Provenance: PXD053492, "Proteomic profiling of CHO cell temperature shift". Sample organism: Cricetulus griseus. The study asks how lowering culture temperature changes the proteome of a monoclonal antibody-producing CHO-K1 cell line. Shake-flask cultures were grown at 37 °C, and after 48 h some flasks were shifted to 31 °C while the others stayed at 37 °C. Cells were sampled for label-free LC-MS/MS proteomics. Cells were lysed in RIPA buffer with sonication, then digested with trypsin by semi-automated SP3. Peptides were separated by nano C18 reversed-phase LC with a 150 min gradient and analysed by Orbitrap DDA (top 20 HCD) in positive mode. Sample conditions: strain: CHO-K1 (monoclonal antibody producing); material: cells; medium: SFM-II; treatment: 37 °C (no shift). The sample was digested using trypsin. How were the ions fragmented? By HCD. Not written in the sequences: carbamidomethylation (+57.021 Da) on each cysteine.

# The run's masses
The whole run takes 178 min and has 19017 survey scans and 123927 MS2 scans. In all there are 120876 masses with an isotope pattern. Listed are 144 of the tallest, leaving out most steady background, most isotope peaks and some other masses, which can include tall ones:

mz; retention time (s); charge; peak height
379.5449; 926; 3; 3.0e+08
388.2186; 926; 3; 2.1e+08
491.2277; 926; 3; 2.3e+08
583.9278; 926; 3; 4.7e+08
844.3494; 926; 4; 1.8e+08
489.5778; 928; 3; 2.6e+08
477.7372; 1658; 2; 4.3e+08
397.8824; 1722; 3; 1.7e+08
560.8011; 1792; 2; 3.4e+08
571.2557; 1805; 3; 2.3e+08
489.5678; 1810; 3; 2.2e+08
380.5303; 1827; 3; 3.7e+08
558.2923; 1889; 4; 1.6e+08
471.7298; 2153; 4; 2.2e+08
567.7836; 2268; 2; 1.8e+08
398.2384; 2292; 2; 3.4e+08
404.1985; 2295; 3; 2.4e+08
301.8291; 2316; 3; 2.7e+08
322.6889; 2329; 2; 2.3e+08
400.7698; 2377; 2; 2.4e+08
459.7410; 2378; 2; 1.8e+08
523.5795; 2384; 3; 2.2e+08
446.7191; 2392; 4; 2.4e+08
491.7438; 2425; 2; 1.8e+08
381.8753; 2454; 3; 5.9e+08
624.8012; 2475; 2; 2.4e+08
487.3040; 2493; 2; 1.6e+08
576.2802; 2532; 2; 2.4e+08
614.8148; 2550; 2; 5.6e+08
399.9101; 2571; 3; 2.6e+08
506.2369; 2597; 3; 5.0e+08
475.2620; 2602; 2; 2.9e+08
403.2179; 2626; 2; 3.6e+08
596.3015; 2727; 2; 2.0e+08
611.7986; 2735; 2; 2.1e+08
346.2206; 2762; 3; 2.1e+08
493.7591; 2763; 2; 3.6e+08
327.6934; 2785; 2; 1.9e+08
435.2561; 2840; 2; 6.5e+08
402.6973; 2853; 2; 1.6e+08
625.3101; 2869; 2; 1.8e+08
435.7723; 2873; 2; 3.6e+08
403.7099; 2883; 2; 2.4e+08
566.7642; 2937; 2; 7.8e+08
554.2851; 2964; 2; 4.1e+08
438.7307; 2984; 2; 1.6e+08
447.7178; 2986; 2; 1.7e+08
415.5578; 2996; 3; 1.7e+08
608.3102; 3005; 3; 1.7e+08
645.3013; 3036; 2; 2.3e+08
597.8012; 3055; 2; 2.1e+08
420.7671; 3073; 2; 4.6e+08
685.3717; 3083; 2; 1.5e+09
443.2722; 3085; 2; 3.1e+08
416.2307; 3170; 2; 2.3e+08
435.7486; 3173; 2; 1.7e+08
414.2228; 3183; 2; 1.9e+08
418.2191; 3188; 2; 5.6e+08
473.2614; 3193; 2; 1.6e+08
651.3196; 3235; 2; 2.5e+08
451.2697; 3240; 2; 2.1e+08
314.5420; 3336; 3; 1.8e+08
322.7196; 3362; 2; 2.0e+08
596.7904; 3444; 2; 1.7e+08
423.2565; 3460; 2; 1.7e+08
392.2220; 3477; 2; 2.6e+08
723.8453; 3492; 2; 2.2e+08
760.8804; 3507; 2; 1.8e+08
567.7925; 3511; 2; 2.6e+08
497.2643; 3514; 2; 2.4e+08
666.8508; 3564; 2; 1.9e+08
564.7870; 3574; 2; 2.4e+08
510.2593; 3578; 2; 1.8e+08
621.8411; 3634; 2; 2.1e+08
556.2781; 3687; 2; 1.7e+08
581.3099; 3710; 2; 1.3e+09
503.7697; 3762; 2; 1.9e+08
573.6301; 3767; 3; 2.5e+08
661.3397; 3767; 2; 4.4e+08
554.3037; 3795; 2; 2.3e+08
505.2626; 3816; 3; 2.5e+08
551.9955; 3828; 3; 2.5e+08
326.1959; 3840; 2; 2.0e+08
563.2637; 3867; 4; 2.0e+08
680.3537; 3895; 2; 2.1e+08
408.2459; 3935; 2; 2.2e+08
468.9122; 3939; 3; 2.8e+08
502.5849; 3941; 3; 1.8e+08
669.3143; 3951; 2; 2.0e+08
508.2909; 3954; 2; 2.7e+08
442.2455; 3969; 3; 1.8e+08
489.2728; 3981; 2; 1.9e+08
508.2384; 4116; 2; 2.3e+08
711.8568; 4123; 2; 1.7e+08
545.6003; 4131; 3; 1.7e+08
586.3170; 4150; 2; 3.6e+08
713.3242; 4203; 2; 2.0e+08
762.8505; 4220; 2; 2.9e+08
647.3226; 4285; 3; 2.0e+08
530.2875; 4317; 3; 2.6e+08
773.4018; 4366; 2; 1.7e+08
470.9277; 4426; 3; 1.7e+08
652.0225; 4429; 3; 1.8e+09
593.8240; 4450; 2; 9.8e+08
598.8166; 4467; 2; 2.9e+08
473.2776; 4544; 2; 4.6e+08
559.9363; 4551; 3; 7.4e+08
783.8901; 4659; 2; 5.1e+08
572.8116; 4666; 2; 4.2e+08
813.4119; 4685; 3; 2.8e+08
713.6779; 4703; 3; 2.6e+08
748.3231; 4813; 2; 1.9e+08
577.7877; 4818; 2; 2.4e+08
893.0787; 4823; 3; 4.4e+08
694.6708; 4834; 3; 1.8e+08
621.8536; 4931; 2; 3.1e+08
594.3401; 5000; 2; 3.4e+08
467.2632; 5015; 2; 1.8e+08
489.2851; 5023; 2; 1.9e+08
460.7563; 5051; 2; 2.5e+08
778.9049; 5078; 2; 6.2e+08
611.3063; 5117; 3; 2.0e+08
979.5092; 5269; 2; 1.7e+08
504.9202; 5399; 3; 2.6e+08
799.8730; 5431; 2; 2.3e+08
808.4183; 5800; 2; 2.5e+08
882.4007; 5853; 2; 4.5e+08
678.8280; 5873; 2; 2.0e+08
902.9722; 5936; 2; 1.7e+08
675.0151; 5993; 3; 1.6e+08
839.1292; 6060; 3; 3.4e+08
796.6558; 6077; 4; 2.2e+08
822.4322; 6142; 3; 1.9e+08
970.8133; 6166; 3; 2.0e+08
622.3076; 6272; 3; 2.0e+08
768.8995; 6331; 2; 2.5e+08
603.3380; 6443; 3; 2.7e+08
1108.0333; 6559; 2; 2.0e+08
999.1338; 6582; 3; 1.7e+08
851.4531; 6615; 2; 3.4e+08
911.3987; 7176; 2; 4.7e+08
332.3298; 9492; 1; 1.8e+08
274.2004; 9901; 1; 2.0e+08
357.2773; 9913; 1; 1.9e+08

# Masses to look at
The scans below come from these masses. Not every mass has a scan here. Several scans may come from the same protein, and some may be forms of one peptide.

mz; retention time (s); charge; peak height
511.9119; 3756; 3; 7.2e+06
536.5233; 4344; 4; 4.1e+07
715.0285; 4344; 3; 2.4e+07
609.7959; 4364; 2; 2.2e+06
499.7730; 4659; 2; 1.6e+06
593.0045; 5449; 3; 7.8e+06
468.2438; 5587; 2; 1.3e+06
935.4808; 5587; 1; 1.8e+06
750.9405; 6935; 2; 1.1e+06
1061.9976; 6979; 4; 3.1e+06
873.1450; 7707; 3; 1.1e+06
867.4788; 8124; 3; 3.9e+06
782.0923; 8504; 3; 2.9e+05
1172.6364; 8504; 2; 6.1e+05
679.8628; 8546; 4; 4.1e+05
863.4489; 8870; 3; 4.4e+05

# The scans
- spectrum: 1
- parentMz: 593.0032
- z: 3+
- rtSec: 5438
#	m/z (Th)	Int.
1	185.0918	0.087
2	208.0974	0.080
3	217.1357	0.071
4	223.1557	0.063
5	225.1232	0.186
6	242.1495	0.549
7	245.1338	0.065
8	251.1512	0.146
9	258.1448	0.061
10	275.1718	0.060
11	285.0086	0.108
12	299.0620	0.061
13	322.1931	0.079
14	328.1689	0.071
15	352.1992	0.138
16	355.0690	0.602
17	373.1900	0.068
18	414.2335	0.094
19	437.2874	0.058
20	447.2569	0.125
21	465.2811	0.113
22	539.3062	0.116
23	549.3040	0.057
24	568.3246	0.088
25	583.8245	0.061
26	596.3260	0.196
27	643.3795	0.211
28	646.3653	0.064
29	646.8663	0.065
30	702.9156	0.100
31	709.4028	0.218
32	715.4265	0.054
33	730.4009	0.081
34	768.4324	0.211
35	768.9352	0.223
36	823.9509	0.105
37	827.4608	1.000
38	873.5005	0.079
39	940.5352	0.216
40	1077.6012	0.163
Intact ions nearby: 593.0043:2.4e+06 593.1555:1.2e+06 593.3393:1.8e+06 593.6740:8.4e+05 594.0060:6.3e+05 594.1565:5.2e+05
Possible peptides: {"LQMITIHLPSPVTAQK": "99%"}
Source protein: Elongation factor 2 (EEF2, P09445)
Explained peaks:
- PS internal, 185.0918
- MI-CO internal, 217.1357
- IH-CO internal, 223.1557
- b2-NH3, 225.1232
- b2, 242.1495
- MI internal, 245.1338
- IH internal, 251.1512
- y2-NH3, 258.1448
- y2, 275.1718
- y6²⁺, 322.1931
- TIH internal, 352.1992
- b3, 373.1900
- y8²⁺, 414.2335
- y4, 447.2569
- ITIH internal, 465.2811
- y10²⁺, 539.3062
- y6, 643.3795
- y12²⁺, 646.3653
- y12²⁺+i, 646.8663
- y13²⁺, 702.9156
- y7, 730.4009
- y14²⁺, 768.4324
- y14²⁺+i, 768.9352
- y15-NH3²⁺, 823.9509
- y8, 827.4608
- y9, 940.5352
- y10, 1077.6012

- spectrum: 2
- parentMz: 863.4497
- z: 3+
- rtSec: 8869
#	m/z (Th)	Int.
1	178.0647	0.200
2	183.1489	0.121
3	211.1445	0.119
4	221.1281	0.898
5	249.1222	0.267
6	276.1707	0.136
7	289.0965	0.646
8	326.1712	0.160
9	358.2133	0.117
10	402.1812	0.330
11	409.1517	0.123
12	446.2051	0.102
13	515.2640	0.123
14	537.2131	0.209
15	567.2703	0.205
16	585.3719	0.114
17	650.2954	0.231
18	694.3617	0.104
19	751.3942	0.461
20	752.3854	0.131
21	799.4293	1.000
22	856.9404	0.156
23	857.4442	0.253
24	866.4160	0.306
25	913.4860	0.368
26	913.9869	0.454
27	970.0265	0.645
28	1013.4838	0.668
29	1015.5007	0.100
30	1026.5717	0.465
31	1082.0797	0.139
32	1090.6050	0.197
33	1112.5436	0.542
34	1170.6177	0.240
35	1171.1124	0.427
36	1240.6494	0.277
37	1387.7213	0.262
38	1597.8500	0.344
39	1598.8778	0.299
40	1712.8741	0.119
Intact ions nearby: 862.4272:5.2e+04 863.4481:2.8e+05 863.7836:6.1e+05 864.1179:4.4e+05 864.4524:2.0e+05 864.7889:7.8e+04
Possible peptides: {"TFCQLILDPIFKVFDAIMNFR": "99%"}
Source protein: a variant or close relative of Elongation factor 2 (EEF2, P09445)
Explained peaks:
- PI-CO internal, 183.1489
- PI internal, 211.1445
- a2, 221.1281
- b2, 249.1222
- FK internal, 276.1707
- CQ internal, 289.0965
- LDP internal, 326.1712
- PIF internal, 358.2133
- CQL internal, 402.1812
- b3, 409.1517
- CQLI internal, 515.2640
- b4, 537.2131
- y4, 567.2703
- PIFKV internal, 585.3719
- b5, 650.2954
- y11²⁺, 694.3617
- y6, 751.3942
- y13²⁺, 799.4293
- y14²⁺, 856.9404
- parent-H2O³⁺, 857.4442
- y7, 866.4160
- y15²⁺, 913.4860
- y15²⁺+i, 913.9869
- y16²⁺, 970.0265
- y8, 1013.4838
- y17²⁺, 1026.5717
- y18-NH3²⁺, 1082.0797
- y18²⁺, 1090.6050
- y9, 1112.5436
- y19²⁺, 1170.6177
- y19²⁺+i, 1171.1124
- y10, 1240.6494
- y11, 1387.7213
- y13, 1597.8500
- y14, 1712.8741

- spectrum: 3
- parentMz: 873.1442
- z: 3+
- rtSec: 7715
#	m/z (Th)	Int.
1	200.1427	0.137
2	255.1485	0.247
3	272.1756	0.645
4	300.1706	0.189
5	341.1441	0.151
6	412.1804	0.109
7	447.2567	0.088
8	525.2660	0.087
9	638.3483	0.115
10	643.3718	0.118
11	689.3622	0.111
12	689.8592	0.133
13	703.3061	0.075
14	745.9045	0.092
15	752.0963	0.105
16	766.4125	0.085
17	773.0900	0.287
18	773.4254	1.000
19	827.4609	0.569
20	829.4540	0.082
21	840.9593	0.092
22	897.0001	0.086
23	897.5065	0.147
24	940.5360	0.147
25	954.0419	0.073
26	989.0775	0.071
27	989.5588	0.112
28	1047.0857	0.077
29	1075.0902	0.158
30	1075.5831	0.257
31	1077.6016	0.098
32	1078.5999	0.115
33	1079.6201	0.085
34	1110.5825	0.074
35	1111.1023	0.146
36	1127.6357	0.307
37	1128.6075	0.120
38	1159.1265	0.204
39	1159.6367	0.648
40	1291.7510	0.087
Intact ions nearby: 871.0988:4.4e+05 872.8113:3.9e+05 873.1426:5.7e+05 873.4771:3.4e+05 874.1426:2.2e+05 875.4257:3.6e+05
Relative to scan 1, the neutral mass is about 840.42 Da heavier. The peaks in common include scan 1's y4, y6, y8, y9 and y10.
Possible peptides: {"WLPAGDALLQ(deam)M(ox)ITIHLPSPVTAQK": "85%", "another sequence or form": "15%"}
Source protein: Elongation factor 2 (EEF2, P09445)
Explained peaks:
- a2, 272.1756
- b2, 300.1706
- PAGD internal, 341.1441
- y4, 447.2567
- PAGDAL internal, 525.2660
- y6, 643.3718
- y22³⁺, 773.4254
- y8, 827.4609
- y15²⁺, 840.9593
- y16²⁺, 897.5065
- y9, 940.5360
- y17²⁺, 954.0419
- y18²⁺, 989.5588
- y19²⁺, 1047.0857
- y20²⁺, 1075.5831
- y10, 1077.6016
- y10+i, 1078.5999
- y21²⁺, 1111.1023
- y22-CH4SO²⁺, 1127.6357
- y22²⁺, 1159.6367
- y12, 1291.7510

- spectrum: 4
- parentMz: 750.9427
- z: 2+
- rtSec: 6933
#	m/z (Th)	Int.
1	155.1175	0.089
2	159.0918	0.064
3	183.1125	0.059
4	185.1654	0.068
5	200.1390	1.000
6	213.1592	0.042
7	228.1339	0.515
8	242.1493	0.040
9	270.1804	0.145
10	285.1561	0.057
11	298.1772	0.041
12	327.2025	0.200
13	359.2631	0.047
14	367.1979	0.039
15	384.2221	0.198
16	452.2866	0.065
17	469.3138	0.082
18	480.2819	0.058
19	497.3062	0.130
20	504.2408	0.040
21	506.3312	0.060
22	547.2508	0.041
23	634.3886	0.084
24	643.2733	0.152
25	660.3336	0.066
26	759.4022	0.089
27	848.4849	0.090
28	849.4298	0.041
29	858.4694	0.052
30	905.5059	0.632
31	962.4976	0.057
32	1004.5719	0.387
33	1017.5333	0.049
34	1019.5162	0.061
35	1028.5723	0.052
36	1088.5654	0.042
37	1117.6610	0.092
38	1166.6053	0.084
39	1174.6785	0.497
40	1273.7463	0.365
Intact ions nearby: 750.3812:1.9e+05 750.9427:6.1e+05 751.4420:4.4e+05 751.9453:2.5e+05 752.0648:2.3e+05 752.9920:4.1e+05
Possible peptides: {"NIVGLVGVDQFLVK": "99%"}
Source protein: Elongation factor 2 (EEF2, P09445)
Explained peaks:
- IV-CO internal, 185.1654
- a2, 200.1390
- IV internal, 213.1592
- b2, 228.1339
- IVG internal, 270.1804
- b3, 327.2025
- y3, 359.2631
- b4-NH3, 367.1979
- b4, 384.2221
- a5, 469.3138
- b5-NH3, 480.2819
- b5, 497.3062
- DQFL internal, 504.2408
- y4, 506.3312
- y5, 634.3886
- y7, 848.4849
- y8, 905.5059
- y9, 1004.5719
- y10, 1117.6610
- y11, 1174.6785
- y12, 1273.7463

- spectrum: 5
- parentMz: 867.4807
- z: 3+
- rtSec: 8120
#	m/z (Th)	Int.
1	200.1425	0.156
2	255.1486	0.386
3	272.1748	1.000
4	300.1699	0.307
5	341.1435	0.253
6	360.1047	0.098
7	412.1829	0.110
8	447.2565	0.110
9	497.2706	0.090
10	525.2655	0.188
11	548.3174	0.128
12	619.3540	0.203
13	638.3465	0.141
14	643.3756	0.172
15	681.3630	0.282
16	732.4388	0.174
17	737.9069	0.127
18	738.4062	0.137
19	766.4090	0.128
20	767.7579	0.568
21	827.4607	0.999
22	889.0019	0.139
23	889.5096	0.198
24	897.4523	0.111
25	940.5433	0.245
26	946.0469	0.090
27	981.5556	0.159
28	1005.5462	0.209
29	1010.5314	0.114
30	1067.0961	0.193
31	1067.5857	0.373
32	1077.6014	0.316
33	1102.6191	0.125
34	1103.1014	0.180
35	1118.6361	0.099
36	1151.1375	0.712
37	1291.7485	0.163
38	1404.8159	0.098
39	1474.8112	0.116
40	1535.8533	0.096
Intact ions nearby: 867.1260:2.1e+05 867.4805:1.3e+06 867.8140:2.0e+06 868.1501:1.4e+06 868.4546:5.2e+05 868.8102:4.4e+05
Against scan 1, the neutral mass is about 823.43 Da heavier. Recurring here: that scan's y4, y6, y8, y9 and y10.
Possible peptides: {"WLPAGDALLQMITIHLPSPVTAQK": "99%"}
Source protein: Elongation factor 2 (EEF2, P09445)
Explained peaks:
- a2, 272.1748
- b2, 300.1699
- PAGD internal, 341.1435
- PAGDA internal, 412.1829
- y4, 447.2565
- PVTAQ internal, 497.2706
- PAGDAL internal, 525.2655
- y6, 643.3756
- y22³⁺, 767.7579
- y8, 827.4607
- y16²⁺, 889.0019
- y16²⁺+i, 889.5096
- y9, 940.5433
- y20²⁺, 1067.0961
- y10, 1077.6014
- y21²⁺, 1102.6191
- y22²⁺, 1151.1375
- y12, 1291.7485
- y13, 1404.8159
- y14, 1535.8533

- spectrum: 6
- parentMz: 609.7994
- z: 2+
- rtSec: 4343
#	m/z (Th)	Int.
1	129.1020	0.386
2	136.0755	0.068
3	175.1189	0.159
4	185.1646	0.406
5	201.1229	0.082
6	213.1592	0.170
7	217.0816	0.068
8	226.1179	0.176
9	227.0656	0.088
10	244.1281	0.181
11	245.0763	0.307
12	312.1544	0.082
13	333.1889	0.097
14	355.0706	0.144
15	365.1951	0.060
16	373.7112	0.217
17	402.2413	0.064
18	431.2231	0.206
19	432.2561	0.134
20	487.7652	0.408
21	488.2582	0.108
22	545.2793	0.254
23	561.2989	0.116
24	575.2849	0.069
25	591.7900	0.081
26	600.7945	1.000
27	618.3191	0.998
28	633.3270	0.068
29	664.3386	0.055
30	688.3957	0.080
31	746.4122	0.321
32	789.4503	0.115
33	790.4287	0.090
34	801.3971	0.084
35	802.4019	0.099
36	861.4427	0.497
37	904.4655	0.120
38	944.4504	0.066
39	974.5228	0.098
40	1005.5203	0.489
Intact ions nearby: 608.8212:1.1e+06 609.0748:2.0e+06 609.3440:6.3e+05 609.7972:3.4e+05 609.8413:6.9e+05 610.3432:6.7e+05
Possible peptides: {"EDIDKGEVSAR": "99%"}
Source protein: Elongation factor 2 (EEF2, P09445)
Explained peaks:
- y1, 175.1189
- a2, 217.0816
- b2-H2O, 227.0656
- DK internal, 244.1281
- b2, 245.0763
- y3, 333.1889
- y7-NH3²⁺, 365.1951
- y7²⁺, 373.7112
- y8²⁺, 431.2231
- y4, 432.2561
- y9²⁺, 487.7652
- y10²⁺, 545.2793
- y5, 561.2989
- parent-H2O²⁺, 600.7945
- y6, 618.3191
- y7, 746.4122
- y8, 861.4427
- y9, 974.5228

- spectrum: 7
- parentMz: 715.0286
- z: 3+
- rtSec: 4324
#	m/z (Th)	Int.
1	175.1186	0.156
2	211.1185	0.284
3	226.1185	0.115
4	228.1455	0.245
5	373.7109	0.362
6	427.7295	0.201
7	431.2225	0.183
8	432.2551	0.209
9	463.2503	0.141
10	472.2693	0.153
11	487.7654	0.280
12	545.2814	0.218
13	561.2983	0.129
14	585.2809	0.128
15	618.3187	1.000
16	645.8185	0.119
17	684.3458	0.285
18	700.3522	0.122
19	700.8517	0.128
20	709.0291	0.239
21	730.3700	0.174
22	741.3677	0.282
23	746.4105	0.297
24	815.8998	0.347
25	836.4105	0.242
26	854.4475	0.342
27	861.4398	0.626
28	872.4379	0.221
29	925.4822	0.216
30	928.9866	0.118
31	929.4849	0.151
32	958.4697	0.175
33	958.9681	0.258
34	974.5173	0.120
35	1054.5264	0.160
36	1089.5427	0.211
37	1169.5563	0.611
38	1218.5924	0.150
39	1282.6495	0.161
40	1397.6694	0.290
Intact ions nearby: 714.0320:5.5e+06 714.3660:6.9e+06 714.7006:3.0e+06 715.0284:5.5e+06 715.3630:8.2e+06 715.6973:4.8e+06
Compared with scan 6, this peptide measures about 924.48 Da heavier. Recurring here: that scan's y6, y7, y7²⁺, y8, y8²⁺, y9, y9²⁺ and y10²⁺. Moved by the same mass: scan 6's b2 to 1169.5563 (b11 here).
Possible peptides: {"ARPFPDGLAEDIDKGEVSAR": "99%"}
Source protein: Elongation factor 2 (EEF2, P09445)
Explained peaks:
- y1, 175.1186
- b2-NH3, 211.1185
- b2, 228.1455
- y7²⁺, 373.7109
- b8²⁺, 427.7295
- y8²⁺, 431.2225
- y4, 432.2551
- b9²⁺, 463.2503
- b4, 472.2693
- y9²⁺, 487.7654
- y10²⁺, 545.2814
- y5, 561.2983
- b11²⁺, 585.2809
- y6, 618.3187
- b6, 684.3458
- parent-H2O³⁺, 709.0291
- y14²⁺, 730.3700
- b7, 741.3677
- y7, 746.4105
- y16²⁺, 836.4105
- b8, 854.4475
- y8, 861.4398
- b9, 925.4822
- y18²⁺, 958.4697
- y18²⁺+i, 958.9681
- y9, 974.5173
- b10, 1054.5264
- y10, 1089.5427
- b11, 1169.5563
- y11, 1218.5924
- b12, 1282.6495
- b13, 1397.6694

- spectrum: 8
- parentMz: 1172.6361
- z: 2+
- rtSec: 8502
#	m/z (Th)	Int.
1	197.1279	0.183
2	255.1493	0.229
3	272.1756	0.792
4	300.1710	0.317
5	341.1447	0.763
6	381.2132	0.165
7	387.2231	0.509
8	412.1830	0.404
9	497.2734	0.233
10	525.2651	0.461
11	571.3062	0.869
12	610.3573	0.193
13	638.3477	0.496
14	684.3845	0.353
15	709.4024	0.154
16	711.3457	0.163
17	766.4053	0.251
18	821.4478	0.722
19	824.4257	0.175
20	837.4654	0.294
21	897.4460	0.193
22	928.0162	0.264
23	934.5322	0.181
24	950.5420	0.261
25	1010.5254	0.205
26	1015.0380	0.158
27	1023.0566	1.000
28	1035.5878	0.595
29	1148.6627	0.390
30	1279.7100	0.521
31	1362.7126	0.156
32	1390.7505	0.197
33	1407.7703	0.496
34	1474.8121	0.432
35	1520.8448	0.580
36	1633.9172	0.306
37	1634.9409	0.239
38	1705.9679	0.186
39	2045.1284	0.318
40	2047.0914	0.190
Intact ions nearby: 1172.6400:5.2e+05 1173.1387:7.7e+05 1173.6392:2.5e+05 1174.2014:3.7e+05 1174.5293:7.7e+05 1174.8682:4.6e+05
Against scan 5, the neutral mass is about 256.16 Da lighter. Shared peaks include that scan's b2. Shifted by that mass: scan 5's y6 to 387.2231 (y4 here), y8 to 571.3062 (y6 here), y9 to 684.3845 (y7 here), y10 to 821.4478 (y8 here), y12 to 1035.5878 (y10 here).
Possible peptides: {"WLPAGDALLQMITIHLPSPVTA": "99%"}
Source protein: Elongation factor 2 (EEF2, P09445)
Explained peaks:
- PV internal, 197.1279
- a2, 272.1756
- b2, 300.1710
- PAGD internal, 341.1447
- PSPV internal, 381.2132
- y4, 387.2231
- PAGDA internal, 412.1830
- PAGDAL internal, 525.2651
- y6, 571.3062
- y7, 684.3845
- b7, 711.3457
- y8, 821.4478
- b8, 824.4257
- y9, 934.5322
- y20²⁺, 1023.0566
- y10, 1035.5878
- y11, 1148.6627
- y12, 1279.7100
- y13-NH3, 1390.7505
- y13, 1407.7703
- y14, 1520.8448
- y15, 1633.9172
- y20, 2045.1284

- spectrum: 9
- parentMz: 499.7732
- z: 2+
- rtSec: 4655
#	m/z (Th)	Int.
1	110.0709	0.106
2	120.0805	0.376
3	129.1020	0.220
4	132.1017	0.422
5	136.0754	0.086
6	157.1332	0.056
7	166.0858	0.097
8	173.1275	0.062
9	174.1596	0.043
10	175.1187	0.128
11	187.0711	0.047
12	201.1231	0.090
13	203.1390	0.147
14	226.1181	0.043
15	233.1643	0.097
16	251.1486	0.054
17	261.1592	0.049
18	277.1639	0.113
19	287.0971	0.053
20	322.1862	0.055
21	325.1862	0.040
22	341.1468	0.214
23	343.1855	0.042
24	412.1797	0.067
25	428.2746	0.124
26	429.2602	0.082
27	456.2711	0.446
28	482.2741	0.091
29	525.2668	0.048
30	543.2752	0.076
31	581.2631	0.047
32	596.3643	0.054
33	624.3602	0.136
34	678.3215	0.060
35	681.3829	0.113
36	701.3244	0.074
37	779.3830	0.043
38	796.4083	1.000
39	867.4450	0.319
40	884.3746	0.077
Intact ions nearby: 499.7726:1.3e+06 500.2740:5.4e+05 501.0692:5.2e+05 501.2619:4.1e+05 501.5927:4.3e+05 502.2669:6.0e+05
Possible peptides: {"RWLPAGDAL": "99%"}
Source protein: Elongation factor 2 (EEF2, P09445)
Explained peaks:
- y1, 132.1017
- DA internal, 187.0711
- y2, 203.1390
- PAG internal, 226.1181
- b4²⁺, 277.1639
- PAGD internal, 341.1468
- b2, 343.1855
- PAGDA internal, 412.1797
- a3, 428.2746
- b3, 456.2711
- y6-H2O, 525.2668
- y6, 543.2752
- a5, 596.3643
- b5, 624.3602
- b6, 681.3829
- b7-NH3, 779.3830
- b7, 796.4083
- b8, 867.4450

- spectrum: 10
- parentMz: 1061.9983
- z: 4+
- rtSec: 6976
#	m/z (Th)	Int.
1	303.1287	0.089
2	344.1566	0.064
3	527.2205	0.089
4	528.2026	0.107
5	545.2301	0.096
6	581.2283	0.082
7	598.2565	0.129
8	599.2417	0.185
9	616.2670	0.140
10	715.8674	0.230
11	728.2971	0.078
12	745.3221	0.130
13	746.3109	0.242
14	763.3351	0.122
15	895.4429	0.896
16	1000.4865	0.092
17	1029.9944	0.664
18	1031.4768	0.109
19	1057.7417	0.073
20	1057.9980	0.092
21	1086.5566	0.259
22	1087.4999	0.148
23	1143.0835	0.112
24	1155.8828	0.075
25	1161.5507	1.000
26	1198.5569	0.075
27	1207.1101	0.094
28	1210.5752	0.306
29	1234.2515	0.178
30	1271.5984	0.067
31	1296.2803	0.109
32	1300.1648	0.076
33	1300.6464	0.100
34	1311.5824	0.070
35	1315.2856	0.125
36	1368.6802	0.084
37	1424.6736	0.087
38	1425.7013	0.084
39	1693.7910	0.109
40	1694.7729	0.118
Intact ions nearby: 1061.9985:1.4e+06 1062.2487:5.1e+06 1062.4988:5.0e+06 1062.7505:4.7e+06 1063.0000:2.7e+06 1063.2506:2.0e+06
Possible peptides: {"SNTGGQAFPQCVFDHWQILPGDPFDNSSRPSQVVAETR": "90%"}
Source protein: a variant or close relative of Elongation factor 2 (EEF2, P09445)
Explained peaks:
- b3, 303.1287
- TGGQ internal, 344.1566
- b6-H2O, 527.2205
- b6-NH3, 528.2026
- b6, 545.2301
- b7-H2O, 598.2565
- b7-NH3, 599.2417
- b7, 616.2670
- y13²⁺, 715.8674
- b8-H2O, 745.3221
- b8-NH3, 746.3109
- b8, 763.3351
- y16²⁺, 895.4429
- y19²⁺, 1029.9944
- parent-NH3⁴⁺, 1057.7417
- parent-NH3⁴⁺+i, 1057.9980
- y21²⁺, 1143.0835
- y30³⁺, 1161.5507
- y22²⁺, 1207.1101
- y31³⁺, 1210.5752
- y32³⁺, 1234.2515
- y23²⁺, 1300.1648
- y24²⁺, 1368.6802

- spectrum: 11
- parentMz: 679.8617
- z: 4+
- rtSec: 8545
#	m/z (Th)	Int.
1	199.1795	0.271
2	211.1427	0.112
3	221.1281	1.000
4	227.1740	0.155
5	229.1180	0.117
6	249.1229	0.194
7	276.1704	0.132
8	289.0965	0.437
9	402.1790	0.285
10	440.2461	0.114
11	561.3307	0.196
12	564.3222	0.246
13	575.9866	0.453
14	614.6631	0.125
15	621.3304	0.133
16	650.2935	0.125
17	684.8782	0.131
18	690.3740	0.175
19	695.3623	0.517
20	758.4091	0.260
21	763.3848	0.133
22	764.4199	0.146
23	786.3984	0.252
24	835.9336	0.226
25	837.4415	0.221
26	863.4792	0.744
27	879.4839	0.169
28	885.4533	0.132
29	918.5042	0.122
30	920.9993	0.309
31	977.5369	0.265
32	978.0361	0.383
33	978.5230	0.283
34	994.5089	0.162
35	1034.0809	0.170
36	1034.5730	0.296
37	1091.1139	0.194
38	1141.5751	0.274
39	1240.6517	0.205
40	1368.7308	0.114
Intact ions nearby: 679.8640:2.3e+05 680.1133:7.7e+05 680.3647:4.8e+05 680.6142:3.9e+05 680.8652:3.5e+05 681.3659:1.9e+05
Compared with scan 2, this peptide measures about 128.09 Da heavier. The peaks in common include scan 2's b2 and b5. Shifted by that mass: that scan's y4 to 695.3623 (y5 here), y6 to 879.4839 (y7 here), y7 to 994.5089 (y8 here), y8 to 1141.5751 (y9 here), y9 to 1240.6517 (y10 here).
Possible peptides: {"TFCQLILDPIFKVFDAIMNFRK": "99%"}
Source protein: a variant or close relative of Elongation factor 2 (EEF2, P09445)
Explained peaks:
- LI-CO internal, 199.1795
- PI internal, 211.1427
- a2, 221.1281
- LI internal, 227.1740
- LD internal, 229.1180
- b2, 249.1229
- FK internal, 276.1704
- CQ internal, 289.0965
- CQL internal, 402.1790
- y7²⁺, 440.2461
- y4, 564.3222
- y14³⁺, 575.9866
- b5, 650.2935
- y11²⁺, 684.8782
- y5, 695.3623
- y12²⁺, 758.4091
- b6, 763.3848
- y14²⁺, 863.4792
- y7, 879.4839
- y15²⁺, 920.9993
- y16²⁺, 977.5369
- y16²⁺+i, 978.0361
- y8, 994.5089
- y17²⁺, 1034.0809
- y9, 1141.5751
- y10, 1240.6517
- y11, 1368.7308

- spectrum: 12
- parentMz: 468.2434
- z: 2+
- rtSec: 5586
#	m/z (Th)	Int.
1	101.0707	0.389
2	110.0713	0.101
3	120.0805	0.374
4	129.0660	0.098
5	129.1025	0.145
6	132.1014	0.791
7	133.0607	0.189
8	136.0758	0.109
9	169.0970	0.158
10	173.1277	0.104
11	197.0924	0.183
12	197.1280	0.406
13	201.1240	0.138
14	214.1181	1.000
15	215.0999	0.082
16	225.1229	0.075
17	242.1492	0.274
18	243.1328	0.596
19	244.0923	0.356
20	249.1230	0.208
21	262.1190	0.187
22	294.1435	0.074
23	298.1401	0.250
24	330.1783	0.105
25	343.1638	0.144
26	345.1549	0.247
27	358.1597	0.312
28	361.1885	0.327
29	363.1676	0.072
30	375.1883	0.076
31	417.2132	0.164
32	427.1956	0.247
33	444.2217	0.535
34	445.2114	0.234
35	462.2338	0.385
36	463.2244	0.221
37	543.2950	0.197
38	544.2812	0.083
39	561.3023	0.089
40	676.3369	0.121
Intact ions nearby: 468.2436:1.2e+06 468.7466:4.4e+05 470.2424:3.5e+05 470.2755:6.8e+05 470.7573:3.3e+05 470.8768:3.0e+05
Possible peptides: {"VNFTVDQI": "99%"}
Source protein: Elongation factor 2 (EEF2, P09445)
Explained peaks:
- immonium Q, 101.0707
- immonium F, 120.0805
- y1, 132.1014
- TV-CO internal, 173.1277
- b2-NH3, 197.0924
- TV internal, 201.1240
- b2, 214.1181
- y2-H2O, 242.1492
- y2-NH3, 243.1328
- DQ internal, 244.0923
- FT internal, 249.1230
- NF internal, 262.1190
- NFT-H2O internal, 345.1549
- y3-NH3, 358.1597
- b3, 361.1885
- NFT internal, 363.1676
- y3, 375.1883
- b4-H2O, 444.2217
- b4-NH3, 445.2114
- b4, 462.2338
- b5-H2O, 543.2950
- b5-NH3, 544.2812
- b5, 561.3023
- b6, 676.3369

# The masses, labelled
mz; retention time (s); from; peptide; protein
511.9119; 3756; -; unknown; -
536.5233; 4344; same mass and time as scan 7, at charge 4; ARPFPDGLAEDIDKGEVSAR; EEF2
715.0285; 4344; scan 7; ARPFPDGLAEDIDKGEVSAR; EEF2
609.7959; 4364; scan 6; EDIDKGEVSAR; EEF2
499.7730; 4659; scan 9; RWLPAGDAL; EEF2
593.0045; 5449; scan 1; LQMITIHLPSPVTAQK; EEF2
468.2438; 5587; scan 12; VNFTVDQI; EEF2
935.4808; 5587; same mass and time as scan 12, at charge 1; VNFTVDQI; EEF2
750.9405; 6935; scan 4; NIVGLVGVDQFLVK; EEF2
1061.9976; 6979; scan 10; SNTGGQAFPQCVFDHWQILPGDPFDNSSRPSQVVAETR; a variant or close relative of EEF2
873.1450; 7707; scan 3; WLPAGDALLQ(deam)M(ox)ITIHLPSPVTAQK; EEF2
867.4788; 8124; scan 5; WLPAGDALLQMITIHLPSPVTAQK; EEF2
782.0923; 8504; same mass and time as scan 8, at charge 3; WLPAGDALLQMITIHLPSPVTA; EEF2
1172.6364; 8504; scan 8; WLPAGDALLQMITIHLPSPVTA; EEF2
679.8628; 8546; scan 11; TFCQLILDPIFKVFDAIMNFRK; a variant or close relative of EEF2
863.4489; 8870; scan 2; TFCQLILDPIFKVFDAIMNFR; a variant or close relative of EEF2

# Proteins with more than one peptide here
- Scans 1, 2, 3, 4, 5, 6, 7, 8, 9, 10, 11 and 12: 11 peptides of Elongation factor 2 (EEF2, P09445) or of its close relatives.